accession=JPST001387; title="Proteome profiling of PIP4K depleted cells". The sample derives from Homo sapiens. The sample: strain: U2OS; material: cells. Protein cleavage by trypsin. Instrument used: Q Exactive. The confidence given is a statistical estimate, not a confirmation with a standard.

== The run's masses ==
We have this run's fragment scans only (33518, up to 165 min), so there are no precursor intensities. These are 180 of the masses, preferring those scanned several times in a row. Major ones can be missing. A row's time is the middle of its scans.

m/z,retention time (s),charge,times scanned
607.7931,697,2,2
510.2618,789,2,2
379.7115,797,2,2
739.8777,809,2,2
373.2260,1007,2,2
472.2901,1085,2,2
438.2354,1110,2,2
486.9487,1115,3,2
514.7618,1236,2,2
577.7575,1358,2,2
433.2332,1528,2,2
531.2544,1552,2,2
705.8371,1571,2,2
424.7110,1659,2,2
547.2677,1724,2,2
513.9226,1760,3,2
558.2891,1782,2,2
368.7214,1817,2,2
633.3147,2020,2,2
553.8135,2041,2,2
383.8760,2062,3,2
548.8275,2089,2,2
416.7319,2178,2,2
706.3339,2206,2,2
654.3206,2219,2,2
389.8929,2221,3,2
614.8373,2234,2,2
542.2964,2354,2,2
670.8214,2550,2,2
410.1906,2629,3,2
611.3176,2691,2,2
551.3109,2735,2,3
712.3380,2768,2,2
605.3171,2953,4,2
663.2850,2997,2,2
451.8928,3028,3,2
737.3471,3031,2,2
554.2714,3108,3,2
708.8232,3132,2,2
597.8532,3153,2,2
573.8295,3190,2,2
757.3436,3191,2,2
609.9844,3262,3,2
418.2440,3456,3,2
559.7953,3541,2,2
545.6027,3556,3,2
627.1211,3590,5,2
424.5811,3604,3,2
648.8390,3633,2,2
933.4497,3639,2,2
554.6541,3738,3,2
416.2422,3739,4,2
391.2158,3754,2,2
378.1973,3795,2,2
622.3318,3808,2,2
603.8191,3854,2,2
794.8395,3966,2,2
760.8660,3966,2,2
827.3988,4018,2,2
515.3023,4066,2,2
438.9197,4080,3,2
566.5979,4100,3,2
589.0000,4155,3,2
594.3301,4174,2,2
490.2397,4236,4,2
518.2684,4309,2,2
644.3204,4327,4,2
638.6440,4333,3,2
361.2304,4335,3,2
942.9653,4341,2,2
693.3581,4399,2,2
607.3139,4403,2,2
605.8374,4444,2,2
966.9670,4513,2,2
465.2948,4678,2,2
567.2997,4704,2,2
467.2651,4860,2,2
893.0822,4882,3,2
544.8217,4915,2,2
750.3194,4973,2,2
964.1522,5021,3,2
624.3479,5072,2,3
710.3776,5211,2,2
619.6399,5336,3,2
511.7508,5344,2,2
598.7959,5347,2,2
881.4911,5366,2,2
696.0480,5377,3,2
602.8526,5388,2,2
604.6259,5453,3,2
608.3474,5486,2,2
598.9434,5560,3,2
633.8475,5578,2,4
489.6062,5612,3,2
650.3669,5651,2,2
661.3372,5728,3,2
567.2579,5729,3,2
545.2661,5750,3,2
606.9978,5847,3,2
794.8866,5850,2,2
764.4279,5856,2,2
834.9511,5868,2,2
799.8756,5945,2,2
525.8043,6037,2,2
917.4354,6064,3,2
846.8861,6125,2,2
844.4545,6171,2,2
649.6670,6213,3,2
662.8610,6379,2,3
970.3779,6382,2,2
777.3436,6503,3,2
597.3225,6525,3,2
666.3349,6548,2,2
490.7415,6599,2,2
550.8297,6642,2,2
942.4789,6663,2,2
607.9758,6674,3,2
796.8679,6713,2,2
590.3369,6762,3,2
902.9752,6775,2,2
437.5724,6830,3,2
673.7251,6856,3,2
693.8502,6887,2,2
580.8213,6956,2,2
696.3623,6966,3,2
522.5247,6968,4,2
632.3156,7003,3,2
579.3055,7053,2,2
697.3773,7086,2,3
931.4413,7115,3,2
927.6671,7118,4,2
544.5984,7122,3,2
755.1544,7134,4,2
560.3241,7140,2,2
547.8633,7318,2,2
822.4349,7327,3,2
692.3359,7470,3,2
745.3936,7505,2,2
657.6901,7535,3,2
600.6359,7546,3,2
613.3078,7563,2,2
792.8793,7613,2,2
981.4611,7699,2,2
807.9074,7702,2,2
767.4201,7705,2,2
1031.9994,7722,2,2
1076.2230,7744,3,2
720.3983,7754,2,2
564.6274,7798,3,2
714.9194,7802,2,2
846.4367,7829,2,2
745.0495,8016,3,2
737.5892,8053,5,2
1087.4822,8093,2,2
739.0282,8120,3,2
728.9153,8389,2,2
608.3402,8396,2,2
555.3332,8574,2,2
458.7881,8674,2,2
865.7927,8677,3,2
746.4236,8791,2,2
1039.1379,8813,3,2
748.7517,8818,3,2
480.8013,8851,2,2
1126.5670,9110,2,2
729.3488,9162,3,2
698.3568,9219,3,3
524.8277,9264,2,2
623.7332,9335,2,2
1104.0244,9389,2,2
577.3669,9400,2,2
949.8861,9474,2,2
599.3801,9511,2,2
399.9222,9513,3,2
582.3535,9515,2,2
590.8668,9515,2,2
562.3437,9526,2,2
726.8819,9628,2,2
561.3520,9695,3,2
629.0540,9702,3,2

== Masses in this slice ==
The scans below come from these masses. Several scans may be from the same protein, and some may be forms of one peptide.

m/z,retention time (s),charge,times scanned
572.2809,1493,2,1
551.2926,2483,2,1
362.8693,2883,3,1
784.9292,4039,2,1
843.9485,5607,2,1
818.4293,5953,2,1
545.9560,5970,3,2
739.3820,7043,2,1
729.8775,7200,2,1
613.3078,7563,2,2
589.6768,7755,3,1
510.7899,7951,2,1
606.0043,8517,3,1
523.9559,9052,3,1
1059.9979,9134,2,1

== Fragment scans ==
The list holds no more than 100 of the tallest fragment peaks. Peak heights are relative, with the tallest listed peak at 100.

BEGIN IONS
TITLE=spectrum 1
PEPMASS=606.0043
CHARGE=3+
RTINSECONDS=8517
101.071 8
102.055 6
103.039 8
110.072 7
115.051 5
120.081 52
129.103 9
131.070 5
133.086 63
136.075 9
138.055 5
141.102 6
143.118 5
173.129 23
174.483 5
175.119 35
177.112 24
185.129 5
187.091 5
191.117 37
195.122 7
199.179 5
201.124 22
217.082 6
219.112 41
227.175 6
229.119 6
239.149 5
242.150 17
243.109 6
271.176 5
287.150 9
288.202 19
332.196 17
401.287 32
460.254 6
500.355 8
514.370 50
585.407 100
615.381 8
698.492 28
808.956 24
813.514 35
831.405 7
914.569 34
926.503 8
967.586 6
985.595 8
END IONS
Potential peptides:
1. AFLQGGQEATDIALLLR, confident, 99%
Explained peaks:
mz,ion
101.071,imm. Q
102.055,imm. E
115.051,GG internal
120.081,imm. F
175.119,y1
185.129,IA internal
191.117,a2
199.179,LL-CO internal
201.124,DI-CO internal
217.082,TD internal
219.112,b2
227.175,LL internal
229.119,DI internal
242.150,LQ internal
243.109,QGG internal
271.176,y2-NH3
288.202,y2
332.196,b3
401.287,y3
460.254,b4
514.370,y4
585.407,y5
698.492,y6
813.514,y7
831.405,b8
914.569,y8
967.586,y9-H2O
985.595,y9

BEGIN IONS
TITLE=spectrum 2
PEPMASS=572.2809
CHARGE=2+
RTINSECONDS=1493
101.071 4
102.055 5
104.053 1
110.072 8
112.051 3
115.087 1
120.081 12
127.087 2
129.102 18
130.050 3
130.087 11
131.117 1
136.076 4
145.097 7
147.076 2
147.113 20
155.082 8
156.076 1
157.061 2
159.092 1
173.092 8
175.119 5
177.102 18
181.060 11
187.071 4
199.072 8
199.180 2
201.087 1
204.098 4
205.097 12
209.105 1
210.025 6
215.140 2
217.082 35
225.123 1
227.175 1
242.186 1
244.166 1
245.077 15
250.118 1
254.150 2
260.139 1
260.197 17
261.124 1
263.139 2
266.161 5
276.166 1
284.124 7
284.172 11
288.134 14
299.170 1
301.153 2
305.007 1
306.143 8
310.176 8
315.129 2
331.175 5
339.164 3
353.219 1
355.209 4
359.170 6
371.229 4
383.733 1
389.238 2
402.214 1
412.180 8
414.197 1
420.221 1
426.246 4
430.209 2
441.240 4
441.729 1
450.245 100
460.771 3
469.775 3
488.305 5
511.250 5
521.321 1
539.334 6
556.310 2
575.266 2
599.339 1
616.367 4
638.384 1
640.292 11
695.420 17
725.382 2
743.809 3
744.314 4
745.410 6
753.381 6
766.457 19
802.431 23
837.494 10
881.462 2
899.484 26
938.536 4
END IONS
Potential peptides:
1. DEPGEQVELK, confident, 99%
Explained peaks:
mz,ion
101.071,imm. Q
102.055,imm. E
127.087,PG-CO internal
129.102,y1-H2O
130.087,y1-NH3
147.113,y1
155.082,PG internal
187.071,GE internal
217.082,a2
242.186,y2-H2O
245.077,b2
260.197,y2
284.124,EPG internal
315.129,GEQ internal
371.229,y3-H2O
389.238,y3
412.180,PGEQ internal
414.197,GEQV internal
441.240,y8-H2O++
441.729,y8-NH3++
450.245,y8++
488.305,y4
511.250,PGEQV internal
599.339,y5-NH3
616.367,y5
640.292,PGEQVE internal
745.410,y6
802.431,y7
899.484,y8

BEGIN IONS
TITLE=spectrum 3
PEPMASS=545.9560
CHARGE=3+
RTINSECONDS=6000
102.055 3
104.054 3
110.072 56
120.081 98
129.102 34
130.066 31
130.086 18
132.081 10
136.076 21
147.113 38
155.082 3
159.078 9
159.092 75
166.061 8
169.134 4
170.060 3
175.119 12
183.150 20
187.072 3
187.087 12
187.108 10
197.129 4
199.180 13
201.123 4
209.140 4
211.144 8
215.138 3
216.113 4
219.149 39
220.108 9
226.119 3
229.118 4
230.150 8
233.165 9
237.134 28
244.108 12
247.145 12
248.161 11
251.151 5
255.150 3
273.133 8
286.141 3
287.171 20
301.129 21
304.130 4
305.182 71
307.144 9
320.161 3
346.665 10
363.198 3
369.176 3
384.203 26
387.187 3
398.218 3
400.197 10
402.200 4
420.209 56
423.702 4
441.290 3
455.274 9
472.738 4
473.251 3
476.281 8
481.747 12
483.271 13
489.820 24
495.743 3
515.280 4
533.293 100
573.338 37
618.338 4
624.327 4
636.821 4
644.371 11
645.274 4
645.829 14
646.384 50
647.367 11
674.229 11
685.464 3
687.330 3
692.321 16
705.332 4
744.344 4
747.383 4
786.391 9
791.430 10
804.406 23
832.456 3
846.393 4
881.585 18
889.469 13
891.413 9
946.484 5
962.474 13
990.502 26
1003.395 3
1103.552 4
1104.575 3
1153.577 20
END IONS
Potential peptides:
1. VFVHYTGWLLDGTK, confident, 99%
Explained peaks:
mz,ion
110.072,imm. H
120.081,imm. F
129.102,y1-H2O
130.086,y1-NH3
136.076,imm. Y
147.113,y1
159.078,TG internal
159.092,imm. W
201.123,LD-CO internal
209.140,VH-CO internal
216.113,GW-CO internal
219.149,a2
229.118,LD internal
230.150,y2-H2O
237.134,VH internal
244.108,GW internal
247.145,b2
248.161,y2
273.133,HY-CO internal
286.141,LDG internal
287.171,y3-H2O
301.129,HY internal
305.182,y3
384.203,FVH internal
387.187,LDGT internal
400.197,VHY internal
402.200,y4-H2O
420.209,y4
455.274,a4
483.271,b4
495.743,b8++
515.280,y5-H2O
533.293,y5
636.821,y11-H2O++
645.829,y11++
646.384,y6
747.383,b6
786.391,b7-H2O
804.406,b7
832.456,y7
889.469,y8
1153.577,y10

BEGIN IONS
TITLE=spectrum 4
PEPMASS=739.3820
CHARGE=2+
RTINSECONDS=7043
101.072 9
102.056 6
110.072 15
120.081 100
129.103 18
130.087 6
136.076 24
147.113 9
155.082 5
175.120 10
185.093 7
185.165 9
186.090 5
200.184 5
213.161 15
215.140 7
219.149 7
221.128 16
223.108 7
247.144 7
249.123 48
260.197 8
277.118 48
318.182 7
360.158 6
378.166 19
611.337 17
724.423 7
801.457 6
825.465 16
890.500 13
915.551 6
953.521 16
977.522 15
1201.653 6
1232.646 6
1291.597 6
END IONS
Potential peptides:
1. FETFQTITSYIK, confident, 99%
Explained peaks:
mz,ion
101.072,imm. Q
102.056,imm. E
120.081,imm. F
129.103,y1-H2O
130.087,y1-NH3
136.076,imm. Y
147.113,y1
215.140,TI internal
249.123,a2
260.197,y2
277.118,b2
360.158,b3-H2O
378.166,b3
611.337,y5
724.423,y6
825.465,y7
953.521,y8
1201.653,y10

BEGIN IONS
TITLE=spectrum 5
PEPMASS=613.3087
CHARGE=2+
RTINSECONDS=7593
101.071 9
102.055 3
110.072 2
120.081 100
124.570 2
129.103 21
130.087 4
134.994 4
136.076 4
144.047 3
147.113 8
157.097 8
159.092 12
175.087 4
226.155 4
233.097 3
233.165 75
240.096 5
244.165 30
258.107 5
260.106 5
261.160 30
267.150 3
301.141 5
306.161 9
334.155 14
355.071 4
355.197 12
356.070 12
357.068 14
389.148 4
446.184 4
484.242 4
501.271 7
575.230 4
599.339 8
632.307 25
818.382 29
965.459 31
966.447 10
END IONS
Potential peptides:
1. LFFWMQEPK, confident, 99%
Explained peaks:
mz,ion
101.071,imm. Q
102.055,imm. E
120.081,imm. F
129.103,y1-H2O
130.087,y1-NH3
147.113,y1
159.092,imm. W
226.155,y2-H2O
233.165,a2
240.096,QE-H2O internal
244.165,y2
258.107,QE internal
260.106,MQ internal
261.160,b2
306.161,FW-CO internal
334.155,FW internal
355.197,y3-H2O
389.148,MQE internal
446.184,WMQ internal
484.242,y4-NH3
501.271,y4
575.230,WMQE internal
632.307,y5
818.382,y6
965.459,y7

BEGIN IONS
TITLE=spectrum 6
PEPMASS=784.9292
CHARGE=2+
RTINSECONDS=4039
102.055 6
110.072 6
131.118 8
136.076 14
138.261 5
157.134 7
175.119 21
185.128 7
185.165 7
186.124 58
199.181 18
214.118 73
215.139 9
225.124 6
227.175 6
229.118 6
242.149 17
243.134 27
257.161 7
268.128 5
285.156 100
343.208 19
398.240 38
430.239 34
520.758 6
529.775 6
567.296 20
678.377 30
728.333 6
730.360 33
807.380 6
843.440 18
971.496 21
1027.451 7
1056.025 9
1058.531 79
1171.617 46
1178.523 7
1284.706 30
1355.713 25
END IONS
Potential peptides:
1. NVALLSQLYHSPAR, confident, 99%
Explained peaks:
mz,ion
110.072,imm. H
136.076,imm. Y
157.134,AL-CO internal
175.119,y1
185.128,AL internal
186.124,a2
199.181,LL-CO internal
214.118,b2
227.175,LL internal
242.149,QL internal
257.161,a3
268.128,b3-NH3
285.156,b3
343.208,y3
398.240,b4
430.239,y4
520.758,y9-H2O++
529.775,y9++
567.296,y5
678.377,y12++
730.360,y6
843.440,y7
971.496,y8
1058.531,y9
1171.617,y10
1284.706,y11

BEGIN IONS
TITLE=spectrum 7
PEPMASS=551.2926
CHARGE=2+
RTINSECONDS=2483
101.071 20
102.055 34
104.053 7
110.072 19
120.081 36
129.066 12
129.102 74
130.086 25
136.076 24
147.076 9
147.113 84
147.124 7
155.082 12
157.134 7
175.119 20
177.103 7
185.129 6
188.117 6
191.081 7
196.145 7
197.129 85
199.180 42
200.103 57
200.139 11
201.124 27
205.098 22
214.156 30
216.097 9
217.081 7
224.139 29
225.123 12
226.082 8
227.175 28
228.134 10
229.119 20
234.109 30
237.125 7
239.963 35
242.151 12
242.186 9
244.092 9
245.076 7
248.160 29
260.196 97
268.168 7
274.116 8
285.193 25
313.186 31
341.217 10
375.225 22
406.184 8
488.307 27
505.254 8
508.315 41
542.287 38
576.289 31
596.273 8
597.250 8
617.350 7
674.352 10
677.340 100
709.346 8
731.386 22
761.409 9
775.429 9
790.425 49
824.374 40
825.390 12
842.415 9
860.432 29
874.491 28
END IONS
Potential peptides:
1. QLENELDLK, confident, 99%
Explained peaks:
mz,ion
101.071,a1
102.055,imm. E
129.102,y1-H2O
130.086,y1-NH3
147.113,y1
214.156,a2
224.139,b2-H2O
225.123,b2-NH3
242.151,b2
242.186,y2-H2O
260.196,y2
375.225,y3
488.307,y4
542.287,parent-H2O++
596.273,b5-H2O
597.250,b5-NH3
617.350,y5
709.346,b6-H2O
731.386,y6
824.374,b7-H2O
842.415,y7-H2O
860.432,y7
Looks chimeric with: GAALITAVAC[Carbamidomethyl]R (2+, m/z 551.81): b2 129.066, y1 175.119, b3 200.103, b4 313.186, y3 406.184, y4 505.254, y5 576.289, y6 677.340, y7 790.425

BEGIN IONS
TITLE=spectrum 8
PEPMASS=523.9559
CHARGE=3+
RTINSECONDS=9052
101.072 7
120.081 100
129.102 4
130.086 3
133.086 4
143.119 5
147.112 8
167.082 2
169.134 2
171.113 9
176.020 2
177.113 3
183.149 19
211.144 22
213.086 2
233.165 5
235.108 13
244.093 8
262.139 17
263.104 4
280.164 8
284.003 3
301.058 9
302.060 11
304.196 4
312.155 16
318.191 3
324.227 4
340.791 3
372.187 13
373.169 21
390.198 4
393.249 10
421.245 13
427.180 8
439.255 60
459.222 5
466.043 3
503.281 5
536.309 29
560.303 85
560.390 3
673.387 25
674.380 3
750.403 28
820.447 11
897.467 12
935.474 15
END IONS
Potential peptides:
1. PILDPVDFLGLQDK, confident, 99%
Explained peaks:
mz,ion
101.072,imm. Q
120.081,imm. F
129.102,y1-H2O
130.086,y1-NH3
143.119,LG-CO internal
147.112,y1
171.113,LG internal
183.149,a2
211.144,b2
213.086,DP internal
235.108,DF-CO internal
244.093,QD internal
262.139,y2
263.104,DF internal
312.155,DPV internal
324.227,b3
372.187,y3-H2O
373.169,y3-NH3
390.198,y3
421.245,b4-H2O
427.180,DPVD internal
439.255,b4
459.222,PVDF internal
503.281,y4
536.309,b5
560.303,y5
673.387,y6
750.403,b7
820.447,y7
897.467,b8
935.474,y8

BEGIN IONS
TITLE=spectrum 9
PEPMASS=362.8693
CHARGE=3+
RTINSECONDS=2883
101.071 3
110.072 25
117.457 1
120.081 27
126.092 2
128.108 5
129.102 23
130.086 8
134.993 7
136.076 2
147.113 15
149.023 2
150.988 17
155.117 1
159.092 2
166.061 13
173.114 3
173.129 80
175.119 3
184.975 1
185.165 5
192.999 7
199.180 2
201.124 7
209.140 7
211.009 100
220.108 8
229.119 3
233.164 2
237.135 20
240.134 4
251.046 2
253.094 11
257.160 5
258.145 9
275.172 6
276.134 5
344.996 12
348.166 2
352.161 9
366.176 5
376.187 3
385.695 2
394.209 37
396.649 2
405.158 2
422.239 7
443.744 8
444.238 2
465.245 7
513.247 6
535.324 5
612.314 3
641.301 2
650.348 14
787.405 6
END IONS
Potential peptides:
1. SLVHDLFQK, confident, 99%
Explained peaks:
mz,ion
101.071,imm. Q
110.072,imm. H
120.081,imm. F
129.102,y1-H2O
130.086,y1-NH3
147.113,y1
173.129,a2
201.124,b2
209.140,VH-CO internal
229.119,DL internal
237.135,VH internal
253.094,HD internal
257.160,y2-H2O
258.145,y2-NH3
275.172,y2
276.134,FQ internal
352.161,VHD internal
366.176,HDL internal
376.187,DLF internal
385.695,y6-NH3++
394.209,y6++
422.239,y3
443.744,y7++
465.245,LVHD internal
513.247,HDLF internal
535.324,y4
650.348,y5
787.405,y6

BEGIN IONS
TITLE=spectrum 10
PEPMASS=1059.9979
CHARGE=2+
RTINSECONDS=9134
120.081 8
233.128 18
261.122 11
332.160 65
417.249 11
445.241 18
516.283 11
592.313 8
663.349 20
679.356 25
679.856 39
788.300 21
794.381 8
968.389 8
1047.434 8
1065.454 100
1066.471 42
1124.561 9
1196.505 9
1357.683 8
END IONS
Potential peptides:
1. LFPYALAFMPPGYEEDMK, tentative, 60%
Explained peaks:
mz,ion
120.081,imm. F
261.122,y2-NH3
332.160,PYA internal
445.241,PYAL internal
516.283,PYALA internal
592.313,b5
663.349,PYALAF internal
968.389,y8
1047.434,y9-H2O
1065.454,y9
1196.505,y10

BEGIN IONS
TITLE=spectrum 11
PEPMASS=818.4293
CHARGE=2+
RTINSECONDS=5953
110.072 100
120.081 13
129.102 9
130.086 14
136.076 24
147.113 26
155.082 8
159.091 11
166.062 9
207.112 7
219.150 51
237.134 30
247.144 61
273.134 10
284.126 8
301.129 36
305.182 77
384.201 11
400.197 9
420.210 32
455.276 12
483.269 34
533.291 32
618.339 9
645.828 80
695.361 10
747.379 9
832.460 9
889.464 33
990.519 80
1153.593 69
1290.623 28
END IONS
Same neutral mass as scan 3, at another charge. Recurring here: that scan's y1, y3, y4, y5, y7, y8, y10 and y11++.
Potential peptides:
1. VFVHYTGWLLDGTK, confident, 99%
Explained peaks:
mz,ion
110.072,imm. H
120.081,imm. F
129.102,y1-H2O
130.086,y1-NH3
136.076,imm. Y
147.113,y1
159.091,imm. W
219.150,a2
237.134,VH internal
247.144,b2
273.134,HY-CO internal
301.129,HY internal
305.182,y3
384.201,FVH internal
400.197,VHY internal
420.210,y4
455.276,a4
483.269,b4
533.291,y5
645.828,y11++
695.361,y12++
747.379,b6
832.460,y7
889.464,y8
990.519,y9
1153.593,y10
1290.623,y11

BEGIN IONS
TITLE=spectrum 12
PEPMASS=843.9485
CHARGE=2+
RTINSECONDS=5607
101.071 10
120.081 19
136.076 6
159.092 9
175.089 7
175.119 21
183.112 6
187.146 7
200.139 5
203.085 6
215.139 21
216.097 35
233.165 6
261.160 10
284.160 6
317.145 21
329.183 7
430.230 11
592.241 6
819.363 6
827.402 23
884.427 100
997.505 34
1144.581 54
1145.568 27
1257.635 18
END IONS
Potential peptides:
1. ITSQIFIGPTYYQR, confident, 99%
Explained peaks:
mz,ion
101.071,imm. Q
120.081,imm. F
136.076,imm. Y
175.119,y1
187.146,a2
215.139,b2
216.097,SQ internal
233.165,IF-CO internal
261.160,IF internal
284.160,b3-H2O
317.145,TSQ internal
329.183,SQI internal
430.230,b4
827.402,y6
884.427,y7
997.505,y8
1144.581,y9

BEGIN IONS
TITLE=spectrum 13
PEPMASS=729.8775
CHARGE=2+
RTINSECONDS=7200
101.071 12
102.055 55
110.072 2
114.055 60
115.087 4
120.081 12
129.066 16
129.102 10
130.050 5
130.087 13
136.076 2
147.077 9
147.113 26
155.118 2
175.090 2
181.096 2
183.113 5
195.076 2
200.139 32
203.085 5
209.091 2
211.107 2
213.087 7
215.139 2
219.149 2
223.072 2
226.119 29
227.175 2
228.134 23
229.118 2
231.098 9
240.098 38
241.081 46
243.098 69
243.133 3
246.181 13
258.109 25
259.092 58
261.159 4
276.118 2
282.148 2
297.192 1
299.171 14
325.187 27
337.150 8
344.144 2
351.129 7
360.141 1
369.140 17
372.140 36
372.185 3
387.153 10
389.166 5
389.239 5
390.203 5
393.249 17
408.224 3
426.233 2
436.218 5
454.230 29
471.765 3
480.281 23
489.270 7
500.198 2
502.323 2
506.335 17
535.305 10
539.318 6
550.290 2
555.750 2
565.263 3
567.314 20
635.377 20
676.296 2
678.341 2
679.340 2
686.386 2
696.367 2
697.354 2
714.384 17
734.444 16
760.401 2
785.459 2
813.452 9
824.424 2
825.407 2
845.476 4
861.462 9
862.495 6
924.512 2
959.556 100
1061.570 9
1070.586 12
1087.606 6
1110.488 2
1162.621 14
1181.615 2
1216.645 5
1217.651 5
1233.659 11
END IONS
Potential peptides:
1. [Acetyl]-AEEQPQVELFVK, confident, 99%
Explained peaks:
mz,ion
101.071,imm. Q
102.055,imm. E
114.055,b1
120.081,imm. F
129.102,y1-H2O
130.087,y1-NH3
147.113,y1
243.098,b2
246.181,y2
325.187,PQV internal
344.144,a3
369.140,EEQ-H2O internal
372.140,b3
387.153,EEQ internal
390.203,ELF internal
393.249,y3
454.230,PQVE internal
471.765,y8-NH3++
480.281,y8++
489.270,VELF internal
500.198,b4
506.335,y4
535.305,y9-H2O++
567.314,PQVEL internal
635.377,y5
714.384,PQVELF internal
734.444,y6
845.476,y7-NH3
862.495,y7
959.556,y8
1070.586,y9-NH3
1087.606,y9

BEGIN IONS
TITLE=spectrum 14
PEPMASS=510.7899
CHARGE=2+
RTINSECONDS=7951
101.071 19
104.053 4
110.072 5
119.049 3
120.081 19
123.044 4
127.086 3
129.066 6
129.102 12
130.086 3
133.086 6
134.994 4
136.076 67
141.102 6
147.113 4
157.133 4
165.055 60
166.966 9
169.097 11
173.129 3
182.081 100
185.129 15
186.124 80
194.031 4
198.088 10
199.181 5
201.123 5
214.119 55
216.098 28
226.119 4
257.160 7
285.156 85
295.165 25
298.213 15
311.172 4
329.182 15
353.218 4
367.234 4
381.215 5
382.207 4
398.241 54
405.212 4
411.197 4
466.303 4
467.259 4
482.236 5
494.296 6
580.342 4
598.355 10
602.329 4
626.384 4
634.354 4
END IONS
Compared with scan 6, this peptide measures about 548.28 Da lighter. Shared peaks include scan 6's b2, b3 and b4. Moved by the same mass: that scan's y6 to 182.081 (y1 here), y7 to 295.165 (y2 here).
Potential peptides:
1. NVALLSQLY, confident, 99%
Explained peaks:
mz,ion
101.071,imm. Q
136.076,imm. Y
157.133,AL-CO internal
173.129,LS-CO internal
182.081,y1
185.129,AL internal
186.124,a2
198.088,SQ-H2O internal
201.123,LS internal
214.119,b2
216.098,SQ internal
257.160,a3
285.156,b3
295.165,y2
298.213,ALL internal
311.172,LSQ-H2O internal
329.182,LSQ internal
381.215,b4-NH3
398.241,b4
405.212,y3-H2O
494.296,b5-NH3
580.342,b6-H2O
598.355,b6

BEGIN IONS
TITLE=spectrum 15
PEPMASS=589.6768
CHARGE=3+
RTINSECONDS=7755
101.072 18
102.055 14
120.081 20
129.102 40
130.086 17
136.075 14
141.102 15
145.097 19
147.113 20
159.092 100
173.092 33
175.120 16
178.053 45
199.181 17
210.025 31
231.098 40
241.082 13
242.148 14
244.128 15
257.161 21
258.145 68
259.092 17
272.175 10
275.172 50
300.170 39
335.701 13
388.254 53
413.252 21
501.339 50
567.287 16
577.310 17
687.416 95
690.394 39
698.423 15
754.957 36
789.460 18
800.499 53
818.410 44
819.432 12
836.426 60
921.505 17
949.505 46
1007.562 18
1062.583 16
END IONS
Potential peptides:
1. EELGRPATLLWLIQK, confident, 99%
Explained peaks:
mz,ion
101.072,imm. Q
102.055,a1
129.102,y1-H2O
130.086,y1-NH3
145.097,AT-CO internal
147.113,y1
159.092,imm. W
173.092,AT internal
231.098,a2
241.082,b2-H2O
242.148,IQ internal
257.161,y2-H2O
258.145,y2-NH3
259.092,b2
272.175,LW-CO internal
275.172,y2
300.170,LW internal
335.701,y5-NH3++
388.254,y3
413.252,LLW internal
501.339,y4
567.287,b5-H2O
687.416,y5
690.394,b12++
698.423,y12++
754.957,y13++
800.499,y6
836.426,b8-H2O
949.505,b9-H2O
1062.583,b10-H2O

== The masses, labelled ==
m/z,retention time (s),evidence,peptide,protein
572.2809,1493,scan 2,DEPGEQVELK,HYOU1
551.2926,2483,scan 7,QLENELDLK,GOSR1
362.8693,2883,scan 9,SLVHDLFQK,SMC4
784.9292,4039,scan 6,NVALLSQLYHSPAR,ELAVL1
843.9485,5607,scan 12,ITSQIFIGPTYYQR,POLR2B
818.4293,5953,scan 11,VFVHYTGWLLDGTK,FKBP4
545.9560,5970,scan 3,VFVHYTGWLLDGTK,FKBP4
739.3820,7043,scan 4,FETFQTITSYIK,UTP20
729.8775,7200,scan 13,[Acetyl]-AEEQPQVELFVK,CLIC1
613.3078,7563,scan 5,LFFWMQEPK,ADRM1
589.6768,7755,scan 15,EELGRPATLLWLIQK,UTP20
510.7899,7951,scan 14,NVALLSQLY,ELAVL1
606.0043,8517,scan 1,AFLQGGQEATDIALLLR,DCTN1
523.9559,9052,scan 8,PILDPVDFLGLQDK,FDXR
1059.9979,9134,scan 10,LFPYALAFMPPGYEEDMK (uncertain),"NAA15, if the peptide is right"

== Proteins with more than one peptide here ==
- Scans 4 and 15: 2 peptides of Small subunit processome component 20 homolog (UTP20, O75691). These scans cover residues 1450-1461 and 2611-2625 of its 2785 residues.
- Scans 6 and 14: 2 peptides of ELAV-like protein 1 (ELAVL1, Q15717). These scans cover residues 192-205 of its 326 residues.